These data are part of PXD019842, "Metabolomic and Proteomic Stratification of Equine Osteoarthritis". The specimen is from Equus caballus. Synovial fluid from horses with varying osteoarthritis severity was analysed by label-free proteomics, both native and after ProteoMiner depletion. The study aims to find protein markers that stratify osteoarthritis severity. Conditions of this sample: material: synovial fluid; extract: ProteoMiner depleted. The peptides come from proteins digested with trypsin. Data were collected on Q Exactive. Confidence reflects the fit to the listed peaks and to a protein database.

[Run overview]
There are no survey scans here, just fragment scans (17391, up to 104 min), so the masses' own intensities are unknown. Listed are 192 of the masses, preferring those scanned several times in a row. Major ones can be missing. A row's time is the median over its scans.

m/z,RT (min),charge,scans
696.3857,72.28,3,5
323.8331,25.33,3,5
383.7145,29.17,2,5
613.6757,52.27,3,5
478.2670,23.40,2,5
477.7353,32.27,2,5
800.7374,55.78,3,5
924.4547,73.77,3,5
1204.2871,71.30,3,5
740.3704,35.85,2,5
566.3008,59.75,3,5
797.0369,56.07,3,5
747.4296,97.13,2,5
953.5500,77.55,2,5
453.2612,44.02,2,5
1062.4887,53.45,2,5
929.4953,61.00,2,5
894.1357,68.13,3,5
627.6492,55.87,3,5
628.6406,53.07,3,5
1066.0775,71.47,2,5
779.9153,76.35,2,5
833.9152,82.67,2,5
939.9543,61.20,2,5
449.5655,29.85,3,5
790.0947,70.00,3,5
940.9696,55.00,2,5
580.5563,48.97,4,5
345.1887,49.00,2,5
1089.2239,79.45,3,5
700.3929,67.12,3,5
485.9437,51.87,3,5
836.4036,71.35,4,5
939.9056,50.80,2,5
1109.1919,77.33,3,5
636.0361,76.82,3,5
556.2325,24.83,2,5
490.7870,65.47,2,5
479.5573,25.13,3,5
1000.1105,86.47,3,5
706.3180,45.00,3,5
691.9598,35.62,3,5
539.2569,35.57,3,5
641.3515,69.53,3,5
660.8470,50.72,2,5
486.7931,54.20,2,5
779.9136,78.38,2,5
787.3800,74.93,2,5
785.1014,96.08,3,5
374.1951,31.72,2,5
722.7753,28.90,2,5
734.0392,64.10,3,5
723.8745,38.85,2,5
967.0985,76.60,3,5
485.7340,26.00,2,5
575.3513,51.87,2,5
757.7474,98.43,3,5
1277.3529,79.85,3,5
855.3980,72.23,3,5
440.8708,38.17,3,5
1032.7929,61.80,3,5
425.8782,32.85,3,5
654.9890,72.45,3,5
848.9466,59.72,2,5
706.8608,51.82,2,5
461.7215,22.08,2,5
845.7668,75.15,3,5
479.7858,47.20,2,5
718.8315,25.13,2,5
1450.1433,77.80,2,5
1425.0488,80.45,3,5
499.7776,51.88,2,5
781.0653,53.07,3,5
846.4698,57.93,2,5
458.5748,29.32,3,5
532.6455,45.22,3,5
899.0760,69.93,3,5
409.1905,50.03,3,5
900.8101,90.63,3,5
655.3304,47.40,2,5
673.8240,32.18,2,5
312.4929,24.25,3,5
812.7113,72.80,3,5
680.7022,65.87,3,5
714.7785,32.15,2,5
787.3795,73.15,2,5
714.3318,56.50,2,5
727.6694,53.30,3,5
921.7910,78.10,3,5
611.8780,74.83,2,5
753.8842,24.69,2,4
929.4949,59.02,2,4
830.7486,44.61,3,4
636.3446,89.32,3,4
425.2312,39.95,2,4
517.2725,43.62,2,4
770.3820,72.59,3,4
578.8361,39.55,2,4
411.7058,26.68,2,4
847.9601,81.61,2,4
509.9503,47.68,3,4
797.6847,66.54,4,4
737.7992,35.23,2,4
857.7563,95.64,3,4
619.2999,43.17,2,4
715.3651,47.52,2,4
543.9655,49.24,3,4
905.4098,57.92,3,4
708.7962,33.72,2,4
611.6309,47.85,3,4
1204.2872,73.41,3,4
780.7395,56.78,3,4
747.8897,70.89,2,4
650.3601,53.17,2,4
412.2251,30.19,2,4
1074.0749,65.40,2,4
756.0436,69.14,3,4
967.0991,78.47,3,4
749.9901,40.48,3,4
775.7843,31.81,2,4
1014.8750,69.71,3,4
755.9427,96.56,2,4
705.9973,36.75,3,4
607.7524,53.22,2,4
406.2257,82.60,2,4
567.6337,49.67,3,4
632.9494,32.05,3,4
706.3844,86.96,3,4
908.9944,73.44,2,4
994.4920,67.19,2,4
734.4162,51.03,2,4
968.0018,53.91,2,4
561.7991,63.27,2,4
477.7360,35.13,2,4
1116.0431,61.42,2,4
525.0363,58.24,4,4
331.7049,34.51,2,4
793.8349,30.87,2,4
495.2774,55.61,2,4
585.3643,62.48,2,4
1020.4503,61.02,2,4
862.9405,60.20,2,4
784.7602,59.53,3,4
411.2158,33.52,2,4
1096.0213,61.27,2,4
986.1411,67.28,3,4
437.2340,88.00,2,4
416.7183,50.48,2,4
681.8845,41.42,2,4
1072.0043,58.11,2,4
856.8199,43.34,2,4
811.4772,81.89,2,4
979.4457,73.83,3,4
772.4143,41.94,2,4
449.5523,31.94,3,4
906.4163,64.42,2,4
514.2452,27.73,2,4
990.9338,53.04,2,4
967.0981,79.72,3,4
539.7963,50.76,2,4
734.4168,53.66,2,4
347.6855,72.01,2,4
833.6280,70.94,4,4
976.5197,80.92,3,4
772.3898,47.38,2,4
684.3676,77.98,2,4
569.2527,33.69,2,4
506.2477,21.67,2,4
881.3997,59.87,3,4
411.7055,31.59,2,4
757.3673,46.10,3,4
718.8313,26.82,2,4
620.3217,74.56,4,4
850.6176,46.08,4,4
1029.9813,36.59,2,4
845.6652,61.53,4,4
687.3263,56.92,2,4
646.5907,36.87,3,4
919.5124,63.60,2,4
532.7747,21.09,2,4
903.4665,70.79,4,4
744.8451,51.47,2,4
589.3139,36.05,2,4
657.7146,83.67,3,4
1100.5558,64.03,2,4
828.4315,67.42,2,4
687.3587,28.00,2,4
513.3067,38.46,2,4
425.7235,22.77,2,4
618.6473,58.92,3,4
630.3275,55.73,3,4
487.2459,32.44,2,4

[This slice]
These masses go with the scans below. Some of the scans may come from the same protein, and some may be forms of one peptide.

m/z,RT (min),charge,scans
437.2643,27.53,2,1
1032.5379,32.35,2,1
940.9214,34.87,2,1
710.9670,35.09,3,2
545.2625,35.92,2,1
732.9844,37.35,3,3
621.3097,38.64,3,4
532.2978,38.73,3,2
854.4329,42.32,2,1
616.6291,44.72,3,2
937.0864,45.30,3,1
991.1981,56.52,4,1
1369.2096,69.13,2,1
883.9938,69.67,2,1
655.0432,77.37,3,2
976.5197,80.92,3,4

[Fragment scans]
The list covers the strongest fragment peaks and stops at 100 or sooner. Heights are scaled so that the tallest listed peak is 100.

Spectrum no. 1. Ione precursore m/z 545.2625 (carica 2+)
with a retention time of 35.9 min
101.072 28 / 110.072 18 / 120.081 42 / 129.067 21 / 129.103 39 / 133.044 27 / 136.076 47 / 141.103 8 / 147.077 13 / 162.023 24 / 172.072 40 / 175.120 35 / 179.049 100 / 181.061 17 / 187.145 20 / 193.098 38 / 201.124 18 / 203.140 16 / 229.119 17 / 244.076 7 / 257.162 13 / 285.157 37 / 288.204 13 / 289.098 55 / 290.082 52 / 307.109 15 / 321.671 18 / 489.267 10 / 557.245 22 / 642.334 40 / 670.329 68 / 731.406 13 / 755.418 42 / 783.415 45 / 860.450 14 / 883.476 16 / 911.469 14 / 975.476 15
Ranking: {"DNRGNLLQC[Carbamidomethyl]": "confident"}
Protein: Fibronectin (FN1, Q28377)
Interpreted peaks: 179.049 [y1], 670.329 [b6], 289.098 [y2-H2O], 290.082 [y2-NH3], 783.415 [b7], 755.418 [a7], 642.334 [a6], 285.157 [internal GNL], 101.072 [Imm-Q], 133.044 [Imm-C(cam)], 557.245 [b5], 883.476 [a8], 307.109 [y2], 860.450 [y7], 911.469 [b8]

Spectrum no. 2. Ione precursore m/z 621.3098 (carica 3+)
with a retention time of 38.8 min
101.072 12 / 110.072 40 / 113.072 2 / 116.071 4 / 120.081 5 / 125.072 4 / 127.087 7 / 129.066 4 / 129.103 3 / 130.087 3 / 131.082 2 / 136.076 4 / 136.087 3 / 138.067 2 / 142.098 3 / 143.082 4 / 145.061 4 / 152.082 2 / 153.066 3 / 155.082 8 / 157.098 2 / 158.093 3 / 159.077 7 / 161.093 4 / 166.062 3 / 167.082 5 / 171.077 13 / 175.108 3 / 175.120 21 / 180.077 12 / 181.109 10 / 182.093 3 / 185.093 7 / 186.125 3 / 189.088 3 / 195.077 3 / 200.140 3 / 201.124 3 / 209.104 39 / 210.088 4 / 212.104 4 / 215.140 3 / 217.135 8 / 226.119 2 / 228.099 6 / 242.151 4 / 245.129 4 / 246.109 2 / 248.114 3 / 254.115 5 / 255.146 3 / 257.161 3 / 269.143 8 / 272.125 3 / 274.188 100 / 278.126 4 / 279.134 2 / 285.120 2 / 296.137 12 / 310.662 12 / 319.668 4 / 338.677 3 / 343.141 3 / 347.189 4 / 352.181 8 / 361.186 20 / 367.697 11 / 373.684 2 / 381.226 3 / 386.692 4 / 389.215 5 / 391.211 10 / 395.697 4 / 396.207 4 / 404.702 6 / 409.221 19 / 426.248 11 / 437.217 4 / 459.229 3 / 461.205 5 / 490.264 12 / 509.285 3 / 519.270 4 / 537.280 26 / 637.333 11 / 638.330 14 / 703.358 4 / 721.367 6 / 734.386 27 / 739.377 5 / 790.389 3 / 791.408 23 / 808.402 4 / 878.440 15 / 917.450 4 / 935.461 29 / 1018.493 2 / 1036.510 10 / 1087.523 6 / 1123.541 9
Ranking: {"HASLQTTSTGSGPFTDVR": "confident"}
Protein: Fibronectin (FN1, Q28377)
Interpreted peaks: 274.188 [y2], 110.072 [Imm-H], 209.104 [b2], 935.461 [y9], 734.386 [y6], 537.280 [b5], 791.408 [y7], 175.120 [y1], 361.186 [b7-H2O(2+)], 409.221 [b4], 878.440 [y8], 638.330 [b6], 171.077 [internal TS-H2O], 310.662 [b6-H2O(2+)], 490.264 [y4], 101.072 [Imm-Q], 296.137 [b3], 637.333 [y5], 367.697 [y6(2+)], 1036.510 [y10], 181.109 [a2], 391.211 [b4-H2O], 1123.541 [y11], 155.082 [internal GP], 217.135 [internal PF-CO], 269.143 [b5(2+)], 127.087 [internal GP-CO], 159.077 [internal AS], 228.099 [internal STG-H2O], 721.367 [b7-H2O], 404.702 [b8-H2O(2+)], 389.215 [y3], 461.205 [internal PFTD], 120.081 [Imm-F], 739.377 [b7], 161.093 [internal TS-CO], 917.450 [y9-H2O], 145.061 [internal GS], 242.151 [internal LQ], 519.270 [b5-H2O], 396.207 [y7(2+)], 319.668 [b6(2+)], 808.402 [b8-H2O], 278.126 [b3-H2O], 245.129 [internal PF], 459.229 [y9-H2O(2+)], 257.161 [y2-NH3], 158.093 [y1-NH3], 201.124 [internal SL], 189.088 [internal TS], 381.226 [a4], 509.285 [a5], 246.109 [internal STG], 1018.493 [y10-H2O], 131.082 [internal AS-CO]

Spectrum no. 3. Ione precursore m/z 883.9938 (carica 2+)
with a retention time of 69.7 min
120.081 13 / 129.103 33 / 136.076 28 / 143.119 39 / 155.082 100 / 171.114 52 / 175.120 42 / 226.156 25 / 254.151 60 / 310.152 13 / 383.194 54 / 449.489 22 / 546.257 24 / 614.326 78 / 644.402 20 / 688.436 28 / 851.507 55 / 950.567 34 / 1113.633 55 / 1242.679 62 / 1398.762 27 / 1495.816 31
Ranking: {"GLTPGVEYVYTISVLR": "confident"}
Protein: Fibronectin (FN1, Q28377)
Interpreted peaks: 155.082 [internal PG], 1242.679 [y10], 254.151 [b3-H2O], 851.507 [y7], 1113.633 [y9], 383.194 [internal PGVE], 171.114 [b2], 175.120 [y1], 143.119 [a2], 950.567 [y8], 1495.816 [y13], 136.076 [Imm-Y], 688.436 [y6], 1398.762 [y12], 546.257 [internal PGVEY]

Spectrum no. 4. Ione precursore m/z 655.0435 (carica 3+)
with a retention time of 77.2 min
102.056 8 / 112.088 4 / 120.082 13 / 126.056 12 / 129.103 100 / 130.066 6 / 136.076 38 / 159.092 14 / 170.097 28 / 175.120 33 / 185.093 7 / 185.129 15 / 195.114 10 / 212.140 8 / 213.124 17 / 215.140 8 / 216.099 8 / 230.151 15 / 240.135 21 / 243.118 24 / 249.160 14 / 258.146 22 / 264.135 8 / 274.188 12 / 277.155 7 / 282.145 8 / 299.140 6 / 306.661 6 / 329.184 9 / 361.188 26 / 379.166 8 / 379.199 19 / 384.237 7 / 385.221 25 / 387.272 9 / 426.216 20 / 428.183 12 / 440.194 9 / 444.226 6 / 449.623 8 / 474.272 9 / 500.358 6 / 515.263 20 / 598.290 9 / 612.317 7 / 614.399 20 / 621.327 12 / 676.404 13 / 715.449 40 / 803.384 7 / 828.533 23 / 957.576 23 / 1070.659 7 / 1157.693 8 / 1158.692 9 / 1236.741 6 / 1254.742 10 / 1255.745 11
Ranking: {"[Carbamidomethyl]-VTWAPPPSIELTNLLVR": "leaning"}
Protein: Fibronectin (FN1, Q28377), if the peptide is right
Interpreted peaks: 129.103 [a1], 715.449 [y6], 175.120 [y1], 828.533 [y7], 957.576 [y8], 258.146 [b2], 240.135 [b2-H2O], 614.399 [y5], 426.216 [b3-H2O], 515.263 [b4], 379.199 [internal PPPS], 230.151 [a2], 159.092 [Imm-W], 676.404 [y12(2+)], 621.327 [internal PPPSIE], 274.188 [y2], 1255.745 [y11 13C], 195.114 [internal PP], 1254.742 [y11], 329.184 [internal LTN], 387.272 [y3], 1158.692 [y10 13C], 215.140 [internal LT], 1157.693 [y10], 282.145 [internal PPS], 102.056 [Imm-E], 264.135 [internal PPS-H2O], 216.099 [internal TN], 612.317 [b5], 185.093 [internal PS], 1070.659 [y9], 500.358 [y4], 1236.741 [y11-H2O], 444.226 [b3], 112.088 [Imm-R-NH3]

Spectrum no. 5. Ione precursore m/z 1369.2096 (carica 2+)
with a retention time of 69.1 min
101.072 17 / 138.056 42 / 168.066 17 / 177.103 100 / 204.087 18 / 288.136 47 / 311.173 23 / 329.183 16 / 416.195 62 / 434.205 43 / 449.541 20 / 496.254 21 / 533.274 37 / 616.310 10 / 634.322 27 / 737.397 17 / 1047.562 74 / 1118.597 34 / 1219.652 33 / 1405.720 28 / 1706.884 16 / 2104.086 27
Ranking: {"[Carbamidomethyl]-FTQVTPTSLTAQWTAPNVQLTGYR": "tentative"}
Protein: Fibronectin (FN1, Q28377), if the peptide is right
Interpreted peaks: 177.103 [a1], 1047.562 [y9], 416.195 [b3-H2O], 288.136 [b2-H2O], 434.205 [b3], 533.274 [b4], 1118.597 [y10], 1219.652 [y11], 1405.720 [y12], 2104.086 [y19], 634.322 [b5], 311.173 [internal PNV], 496.254 [y4], 737.397 [y6], 101.072 [Imm-Q], 329.183 [internal TQV], 616.310 [b5-H2O]

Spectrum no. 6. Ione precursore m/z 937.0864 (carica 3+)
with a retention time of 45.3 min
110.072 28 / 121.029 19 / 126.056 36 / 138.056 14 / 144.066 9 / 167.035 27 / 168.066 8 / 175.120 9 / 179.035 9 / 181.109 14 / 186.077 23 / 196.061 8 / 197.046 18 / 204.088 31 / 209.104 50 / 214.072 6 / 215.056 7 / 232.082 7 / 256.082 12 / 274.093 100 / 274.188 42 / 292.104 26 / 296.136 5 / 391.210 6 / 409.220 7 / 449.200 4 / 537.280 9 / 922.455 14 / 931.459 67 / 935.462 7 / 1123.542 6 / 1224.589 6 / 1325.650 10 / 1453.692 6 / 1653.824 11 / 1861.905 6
Ranking: {"HASLQTTSTGSGPFTDVR, carrying O-linked sugar of composition HexNAc1Hex1NeuAc2 (+947.323 Da) at an undetermined site": "fairly confident"}
Protein: Fibronectin (FN1, Q28377)
Interpreted peaks: 274.093 [ox NeuAc-H2O], 931.459 [Y0(2+)], 209.104 [b2], 274.188 [y2], 204.088 [ox HexNAc], 110.072 [Imm-H], 292.104 [ox NeuAc], 186.077 [ox HexNAc-H2O], 181.109 [a2], 138.056 [ox HexNAc fragment], 1653.824 [y16], 1325.650 [y13], 175.120 [y1], 144.066 [ox HexNAc fragment], 537.280 [b5], 168.066 [ox HexNAc-2H2O], 409.220 [b4], 935.462 [y9], 1453.692 [y14], 391.210 [b4-H2O], 1224.589 [y12], 1123.542 [y11], 1861.905 [Y0], 296.136 [b3]

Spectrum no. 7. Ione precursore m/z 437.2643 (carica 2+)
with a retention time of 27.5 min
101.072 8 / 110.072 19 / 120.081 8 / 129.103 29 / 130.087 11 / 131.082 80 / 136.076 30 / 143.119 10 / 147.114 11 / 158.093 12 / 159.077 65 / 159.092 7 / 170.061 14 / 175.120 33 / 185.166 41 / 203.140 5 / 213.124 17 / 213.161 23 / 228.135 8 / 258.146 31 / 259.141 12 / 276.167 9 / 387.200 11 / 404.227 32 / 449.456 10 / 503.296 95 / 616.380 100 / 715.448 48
Ranking: {"SAVLVQTR": "confident"}
Protein: Fibronectin (FN1, Q28377)
Interpreted peaks: 616.380 [y5], 503.296 [y4], 131.082 [a2], 159.077 [b2], 715.448 [y6], 185.166 [internal VL-CO], 175.120 [y1], 404.227 [y3], 258.146 [b3], 213.161 [internal VL], 158.093 [y1-NH3], 259.141 [y2-NH3], 387.200 [y3-NH3], 276.167 [y2], 228.135 [internal VQ], 101.072 [Imm-Q]

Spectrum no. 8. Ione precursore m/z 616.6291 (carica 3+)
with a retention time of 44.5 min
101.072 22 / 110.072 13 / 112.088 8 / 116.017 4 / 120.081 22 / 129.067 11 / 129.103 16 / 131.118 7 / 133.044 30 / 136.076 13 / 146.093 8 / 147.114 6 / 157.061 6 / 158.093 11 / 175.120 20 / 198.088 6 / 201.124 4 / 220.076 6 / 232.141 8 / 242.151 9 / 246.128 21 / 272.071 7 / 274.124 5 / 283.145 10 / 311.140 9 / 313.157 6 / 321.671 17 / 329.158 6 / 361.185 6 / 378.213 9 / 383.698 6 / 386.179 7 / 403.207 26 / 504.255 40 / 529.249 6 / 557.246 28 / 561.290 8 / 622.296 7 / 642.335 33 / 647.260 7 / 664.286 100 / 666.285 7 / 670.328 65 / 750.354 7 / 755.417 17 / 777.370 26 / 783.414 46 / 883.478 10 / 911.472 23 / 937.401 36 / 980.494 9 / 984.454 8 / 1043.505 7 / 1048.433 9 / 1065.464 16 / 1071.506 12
Against scan 1, the neutral mass is about 758.36 Da heavier. Shared peaks include scan 1's b5, b6, b7 and b8. Shifted by that mass: scan 1's y1 to 937.401 (y8 here), y2 to 1065.464 (y9 here).
Ranking: {"DNRGNLLQC[Carbamidomethyl]IC[Carbamidomethyl]TGNGR": "confident"}
Protein: Fibronectin (FN1, Q28377)
Interpreted peaks: 664.286 [y6], 670.328 [b6], 783.414 [b7], 504.255 [y5], 937.401 [y8], 642.335 [a6], 133.044 [Imm-C(cam)], 557.246 [b5], 777.370 [y7], 403.207 [y4], 911.472 [b8], 101.072 [Imm-Q], 246.128 [internal C[Carbamidomethyl]I-CO], 175.120 [y1], 755.417 [a7], 1065.464 [y9], 1071.506 [b9], 158.093 [y1-NH3], 883.478 [a8], 242.151 [internal LQ], 1048.433 [y9-NH3], 112.088 [Imm-R-NH3], 232.141 [y2], 1043.505 [a9], 647.260 [y6-NH3], 386.179 [b3], 329.158 [y3-NH3], 529.249 [a5], 383.698 [b7-NH3(2+)], 274.124 [internal C[Carbamidomethyl]I]

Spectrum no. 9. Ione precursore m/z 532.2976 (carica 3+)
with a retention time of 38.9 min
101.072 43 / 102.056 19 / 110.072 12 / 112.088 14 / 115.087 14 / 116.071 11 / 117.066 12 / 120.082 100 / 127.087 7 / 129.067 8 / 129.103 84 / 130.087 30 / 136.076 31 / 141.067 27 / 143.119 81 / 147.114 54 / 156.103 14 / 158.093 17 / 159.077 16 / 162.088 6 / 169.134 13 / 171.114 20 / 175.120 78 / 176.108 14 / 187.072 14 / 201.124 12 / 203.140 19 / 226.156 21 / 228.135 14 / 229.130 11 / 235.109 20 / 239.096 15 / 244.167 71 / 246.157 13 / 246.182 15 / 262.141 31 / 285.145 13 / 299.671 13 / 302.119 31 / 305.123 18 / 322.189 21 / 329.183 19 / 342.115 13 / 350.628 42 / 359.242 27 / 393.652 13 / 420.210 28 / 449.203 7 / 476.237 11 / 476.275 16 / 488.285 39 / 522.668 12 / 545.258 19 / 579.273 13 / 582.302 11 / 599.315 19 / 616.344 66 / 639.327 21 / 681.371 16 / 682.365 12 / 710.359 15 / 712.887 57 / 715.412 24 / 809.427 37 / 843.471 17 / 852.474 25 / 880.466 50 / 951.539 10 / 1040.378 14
Ranking: {"AVPRGEAAGAVQELAR": "confident"}
Protein: Proprotein convertase subtilisin/kexin type 1 inhibitor (PCSK1N, A0A3Q2HJY4)
Interpreted peaks: 143.119 [a2], 175.120 [y1], 616.344 [y5], 712.887 [y14(2+)], 880.466 [b10], 101.072 [Imm-Q], 488.285 [y4], 809.427 [b9], 359.242 [y3], 852.474 [a10], 715.412 [y6], 171.114 [b2], 599.315 [y5-NH3], 102.056 [Imm-E], 843.471 [y8], 158.093 [y1-NH3], 681.371 [b7], 112.088 [Imm-R-NH3], 228.135 [internal GAV], 299.671 [y5-H2O(2+)], 246.157 [y2], 582.302 [internal PRGEAA], 229.130 [y2-NH3]

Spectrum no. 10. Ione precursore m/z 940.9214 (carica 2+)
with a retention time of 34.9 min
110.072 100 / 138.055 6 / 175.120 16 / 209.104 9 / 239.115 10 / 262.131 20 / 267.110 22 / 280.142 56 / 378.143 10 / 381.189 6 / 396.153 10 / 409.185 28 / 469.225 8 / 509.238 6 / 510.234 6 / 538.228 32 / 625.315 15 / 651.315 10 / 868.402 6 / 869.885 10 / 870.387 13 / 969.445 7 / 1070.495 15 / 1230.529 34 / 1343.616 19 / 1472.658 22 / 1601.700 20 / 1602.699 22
Ranking: {"AAHEEIC[Carbamidomethyl]TTNEGVMYR": "confident"}
Protein: Fibronectin (FN1, Q28377)
Interpreted peaks: 110.072 [Imm-H], 280.142 [b3], 1230.529 [y10], 538.228 [b5], 409.185 [b4], 1472.658 [y12], 1602.699 [y13 13C], 267.110 [internal HE], 262.131 [b3-H2O], 1601.700 [y13], 1343.616 [y11], 175.120 [y1], 625.315 [y5], 1070.495 [y9], 870.387 [y14(2+) 13C], 651.315 [b6], 396.153 [internal HEE], 869.885 [y14(2+)], 239.115 [internal HE-CO], 378.143 [internal HEE-H2O], 209.104 [internal AH], 469.225 [y3], 969.445 [y8], 510.234 [a5], 381.189 [a4], 509.238 [internal HEEI], 868.402 [y7]

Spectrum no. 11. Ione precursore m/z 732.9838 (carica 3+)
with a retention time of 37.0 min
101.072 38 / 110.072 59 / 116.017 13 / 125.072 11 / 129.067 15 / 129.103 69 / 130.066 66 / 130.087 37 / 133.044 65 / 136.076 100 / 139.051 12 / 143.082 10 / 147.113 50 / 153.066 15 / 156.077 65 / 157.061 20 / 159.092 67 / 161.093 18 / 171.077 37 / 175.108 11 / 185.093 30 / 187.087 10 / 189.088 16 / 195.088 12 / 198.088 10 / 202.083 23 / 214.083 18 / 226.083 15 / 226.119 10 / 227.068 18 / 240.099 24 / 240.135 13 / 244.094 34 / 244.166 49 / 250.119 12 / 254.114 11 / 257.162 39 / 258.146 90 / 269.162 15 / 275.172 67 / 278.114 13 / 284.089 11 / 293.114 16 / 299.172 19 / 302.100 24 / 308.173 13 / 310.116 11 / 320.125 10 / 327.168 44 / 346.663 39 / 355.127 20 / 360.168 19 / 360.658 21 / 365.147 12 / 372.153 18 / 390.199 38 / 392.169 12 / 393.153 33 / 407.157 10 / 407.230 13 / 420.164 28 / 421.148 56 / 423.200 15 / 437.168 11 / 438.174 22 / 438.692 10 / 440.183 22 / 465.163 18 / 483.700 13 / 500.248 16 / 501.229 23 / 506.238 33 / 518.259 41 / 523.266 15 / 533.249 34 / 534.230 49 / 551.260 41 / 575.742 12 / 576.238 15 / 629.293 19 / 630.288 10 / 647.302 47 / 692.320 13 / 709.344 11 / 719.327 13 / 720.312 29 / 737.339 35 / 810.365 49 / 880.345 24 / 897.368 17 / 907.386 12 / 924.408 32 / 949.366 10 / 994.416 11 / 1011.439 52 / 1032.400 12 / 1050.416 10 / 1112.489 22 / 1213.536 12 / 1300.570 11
Ranking: {"QDGHLWC[Carbamidomethyl]STTSNYEQDQK": "confident"}
Protein: Fibronectin (FN1, Q28377)
Interpreted peaks: 136.076 [Imm-Y], 258.146 [y2-NH3], 129.103 [y1-H2O], 159.092 [Imm-W], 275.172 [y2], 133.044 [Imm-C(cam)], 110.072 [Imm-H], 421.148 [b4-NH3], 1011.439 [y8], 147.113 [y1], 810.365 [y6], 534.230 [b5-NH3], 647.302 [y5], 551.260 [b5], 518.259 [y4], 257.162 [y2-H2O], 101.072 [a1], 390.199 [y3], 130.087 [y1-NH3], 171.077 [internal ST-H2O], 737.339 [b6], 244.094 [b2], 533.249 [b5-H2O], 924.408 [y7], 720.312 [b6-NH3], 420.164 [b4-H2O], 880.345 [b7-NH3], 202.083 [internal SN], 501.229 [y4-NH3], 438.174 [b4], 1112.489 [y9], 440.183 [b7-H2O(2+)], 360.658 [b6-NH3(2+)], 360.168 [b6-H2O(2+)], 629.293 [y5-H2O], 372.153 [internal QDQ], 227.068 [b2-NH3], 161.093 [internal ST-CO], 897.368 [b7], 500.248 [y4-H2O], 293.114 [internal YE], 189.088 [internal ST], 226.083 [b2-H2O], 423.200 [internal DGHL], 523.266 [a5], 308.173 [internal GHL], 278.114 [internal NY], 719.327 [b6-H2O], 483.700 [b8-H2O(2+)], 250.119 [internal NY-CO], 195.088 [internal GH], 365.147 [internal SNY], 1213.536 [y10], 907.386 [y7-NH3], 310.116 [internal DGH], 284.089 [b3-NH3], 1300.570 [y11], 994.416 [y8-NH3], 709.344 [a6], 187.087 [y3-NH3(2+)], 407.157 [internal NYE]

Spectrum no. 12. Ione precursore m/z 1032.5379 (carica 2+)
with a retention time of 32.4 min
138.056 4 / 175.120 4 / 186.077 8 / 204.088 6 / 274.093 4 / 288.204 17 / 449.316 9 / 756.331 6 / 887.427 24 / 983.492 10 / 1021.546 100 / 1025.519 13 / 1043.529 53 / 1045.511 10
Ranking: {"ITNLC[Carbamidomethyl]VIGGDGSLTGANVFR": "doubtful", "RLVAC[Carbamidomethyl]GSIWQGIC[Carbamidomethyl]QFLR": "doubtful"}
More than one sequence is compatible with the scan.
Protein: ATP-dependent 6-phosphofructokinase (PFKL, A0A9L0S0F5), if the peptide is right
Interpreted peaks for the first candidate: 1021.546 [y10], 1043.529 [b10], 1025.519 [b10-H2O], 175.120 [y1]

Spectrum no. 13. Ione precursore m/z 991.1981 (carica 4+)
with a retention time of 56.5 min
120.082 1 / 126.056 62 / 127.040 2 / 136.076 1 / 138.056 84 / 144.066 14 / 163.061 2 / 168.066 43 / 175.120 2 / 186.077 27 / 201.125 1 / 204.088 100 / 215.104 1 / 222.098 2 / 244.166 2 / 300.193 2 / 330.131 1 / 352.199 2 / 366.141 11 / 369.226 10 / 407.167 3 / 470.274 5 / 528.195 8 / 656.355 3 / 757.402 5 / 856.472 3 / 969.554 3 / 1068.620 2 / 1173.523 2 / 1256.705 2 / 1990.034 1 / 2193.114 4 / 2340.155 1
Ranking: {"FINETESTVIVTWTPPR with an N-glycan of about 1972 Da, composition not settled": "fairly confident"}
Protein: Fibronectin (FN1, Q28377)
Interpreted peaks: 204.088 [ox HexNAc], 138.056 [ox HexNAc fragment], 168.066 [ox HexNAc-2H2O], 186.077 [ox HexNAc-H2O], 144.066 [ox HexNAc fragment], 366.141 [ox HexHexNAc], 369.226 [y3], 528.195 [ox Hex2HexNAc], 470.274 [y4], 757.402 [y6], 2193.114 [Y1], 856.472 [y7], 969.554 [y8], 656.355 [y5], 175.120 [y1], 1068.620 [y9], 1256.705 [y11], 352.199 [y3-NH3], 120.082 [Imm-F], 1990.034 [Y0], 201.125 [internal TV]

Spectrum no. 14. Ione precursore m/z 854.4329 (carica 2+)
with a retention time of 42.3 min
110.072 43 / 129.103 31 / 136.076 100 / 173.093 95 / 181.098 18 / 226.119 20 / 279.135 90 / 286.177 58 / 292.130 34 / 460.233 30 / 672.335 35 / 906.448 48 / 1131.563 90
Ranking: {"TAIYQPQPHPQPAPY": "fairly confident"}
Protein: Fibronectin (FN1, Q28377)
Interpreted peaks: 136.076 [Imm-Y], 173.093 [b2], 1131.563 [y10], 279.135 [y2], 286.177 [b3], 906.448 [y8], 110.072 [Imm-H], 672.335 [y6], 292.130 [internal YQ], 460.233 [internal PQPH], 226.119 [internal QP]

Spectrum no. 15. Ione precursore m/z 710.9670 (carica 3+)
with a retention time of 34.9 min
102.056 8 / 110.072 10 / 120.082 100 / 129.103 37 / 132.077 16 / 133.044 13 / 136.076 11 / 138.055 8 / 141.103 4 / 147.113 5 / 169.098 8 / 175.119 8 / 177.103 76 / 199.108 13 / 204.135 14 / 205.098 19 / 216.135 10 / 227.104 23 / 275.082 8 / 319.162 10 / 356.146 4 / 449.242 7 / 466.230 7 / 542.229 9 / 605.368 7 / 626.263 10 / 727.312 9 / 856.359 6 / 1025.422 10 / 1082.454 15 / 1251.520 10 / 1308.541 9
Ranking: {"GFNC[Carbamidomethyl]ESKPEPEETC[Carbamidomethyl]FD[Carbamidomethyl]K": "leaning"}
Protein: Fibronectin (FN1, Q28377), if the peptide is right
Interpreted peaks: 120.082 [Imm-F], 177.103 [a2], 129.103 [y1-H2O], 227.104 [internal PE], 205.098 [b2], 1082.454 [y8], 199.108 [internal PE-CO], 133.044 [Imm-C(cam)], 319.162 [y2], 216.135 [internal SK], 626.263 [y4], 727.312 [y5], 1308.541 [y10], 275.082 [internal NC[Carbamidomethyl]], 102.056 [Imm-E], 466.230 [y3], 856.359 [y6], 147.113 [y1], 356.146 [internal EPE]

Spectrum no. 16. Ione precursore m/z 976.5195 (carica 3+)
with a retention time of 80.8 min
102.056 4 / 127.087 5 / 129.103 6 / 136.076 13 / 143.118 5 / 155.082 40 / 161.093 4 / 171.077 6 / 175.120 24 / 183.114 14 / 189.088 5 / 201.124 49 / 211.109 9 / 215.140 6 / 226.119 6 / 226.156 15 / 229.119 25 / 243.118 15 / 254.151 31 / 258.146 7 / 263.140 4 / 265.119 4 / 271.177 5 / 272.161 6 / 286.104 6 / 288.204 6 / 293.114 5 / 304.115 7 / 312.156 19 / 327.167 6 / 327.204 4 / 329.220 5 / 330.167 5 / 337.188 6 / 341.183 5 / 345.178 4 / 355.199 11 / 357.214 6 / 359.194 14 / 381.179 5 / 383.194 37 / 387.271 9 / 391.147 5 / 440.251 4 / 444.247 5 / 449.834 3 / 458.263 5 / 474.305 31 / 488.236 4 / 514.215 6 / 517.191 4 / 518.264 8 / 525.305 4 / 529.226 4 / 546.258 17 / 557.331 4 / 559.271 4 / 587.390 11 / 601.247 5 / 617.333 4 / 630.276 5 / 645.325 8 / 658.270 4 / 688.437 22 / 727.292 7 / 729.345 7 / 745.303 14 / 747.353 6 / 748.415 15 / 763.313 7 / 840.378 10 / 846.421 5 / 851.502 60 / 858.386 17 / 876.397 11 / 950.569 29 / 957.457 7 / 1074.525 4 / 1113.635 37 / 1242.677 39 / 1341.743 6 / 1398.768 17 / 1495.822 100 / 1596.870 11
Against scan 3, the neutral mass is about 1160.56 Da heavier. Shared peaks include that scan's y1, y6, y7, y8, y9, y10, y12 and y13.
Ranking: {"EVTSDSGSIVVSGLTPGVEYVYTISVLR": "confident"}
Protein: Fibronectin (FN1, Q28377)
Interpreted peaks: 1495.822 [y13], 851.502 [y7], 201.124 [a2], 155.082 [internal PG], 1242.677 [y10], 383.194 [internal PGVE], 1113.635 [y9], 254.151 [internal PGV], 474.305 [y4], 950.569 [y8], 229.119 [b2], 175.120 [y1], 688.437 [y6], 312.156 [b3-H2O], 546.258 [internal PGVEY], 1398.768 [y12], 858.386 [b9-H2O], 748.415 [y13(2+)], 745.303 [b8-H2O], 359.194 [internal SGLT], 136.076 [Imm-Y], 876.397 [b9], 1596.870 [y14], 355.199 [internal TPGV], 587.390 [y5], 211.109 [b2-H2O], 387.271 [y3], 645.325 [internal PGVEYV], 957.457 [b10-H2O], 304.115 [internal TSD], 763.313 [b8], 258.146 [internal GSI], 514.215 [b5-H2O], 288.204 [y2], 1341.743 [y11], 286.104 [internal TSD-H2O], 171.077 [internal TS-H2O], 272.161 [internal GLT], 357.214 [internal GSIV], 215.140 [internal LT], 127.087 [internal PG-CO], 601.247 [b6-H2O], 391.147 [internal TSDS], 330.167 [b3], 271.177 [y2-NH3], 189.088 [internal TS], 293.114 [internal EY], 345.178 [internal SGSI], 263.140 [internal YV], 161.093 [internal TS-CO], 102.056 [a1], 658.270 [b7-H2O], 265.119 [internal YT]

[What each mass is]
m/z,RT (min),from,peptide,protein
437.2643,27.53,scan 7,SAVLVQTR,FN1
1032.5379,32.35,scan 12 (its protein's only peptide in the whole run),ITNLC[Carbamidomethyl]VIGGDGSLTGANVFR (only a guess),"PFKL, if the peptide is right (rests on one peptide)"
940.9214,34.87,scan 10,AAHEEIC[Carbamidomethyl]TTNEGVMYR,FN1
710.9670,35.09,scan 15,GFNC[Carbamidomethyl]ESKPEPEETC[Carbamidomethyl]FD[Carbamidomethyl]K (uncertain),"FN1, if the peptide is right"
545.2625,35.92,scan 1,DNRGNLLQC[Carbamidomethyl],FN1
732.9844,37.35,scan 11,QDGHLWC[Carbamidomethyl]STTSNYEQDQK,FN1
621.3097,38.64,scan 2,HASLQTTSTGSGPFTDVR,FN1
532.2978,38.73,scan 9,AVPRGEAAGAVQELAR,PCSK1N
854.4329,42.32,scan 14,TAIYQPQPHPQPAPY,FN1
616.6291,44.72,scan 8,DNRGNLLQC[Carbamidomethyl]IC[Carbamidomethyl]TGNGR,FN1
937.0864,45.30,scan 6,"HASLQTTSTGSGPFTDVR, carrying O-linked sugar of composition HexNAc1Hex1NeuAc2 (+947.323 Da) at an undetermined site",FN1
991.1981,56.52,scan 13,"FINETESTVIVTWTPPR with an N-glycan of about 1972 Da, composition not settled",FN1
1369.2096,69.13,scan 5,[Carbamidomethyl]-FTQVTPTSLTAQWTAPNVQLTGYR (only a guess),"FN1, if the peptide is right"
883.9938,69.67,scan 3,GLTPGVEYVYTISVLR,FN1
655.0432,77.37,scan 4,[Carbamidomethyl]-VTWAPPPSIELTNLLVR (uncertain),"FN1, if the peptide is right"
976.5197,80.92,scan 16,EVTSDSGSIVVSGLTPGVEYVYTISVLR,FN1

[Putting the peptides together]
- Scans 1, 2, 3, 6, 7, 8, 10, 11, 13, 14 and 16: 10 peptides of Fibronectin (FN1, Q28377). These scans cover residues 250-265, 273-305, 380-397, 404-411, 464-479, 1005-1021 and 1130-1157 of its 2477 residues. Scans 4, 5 and 15 may belong here too.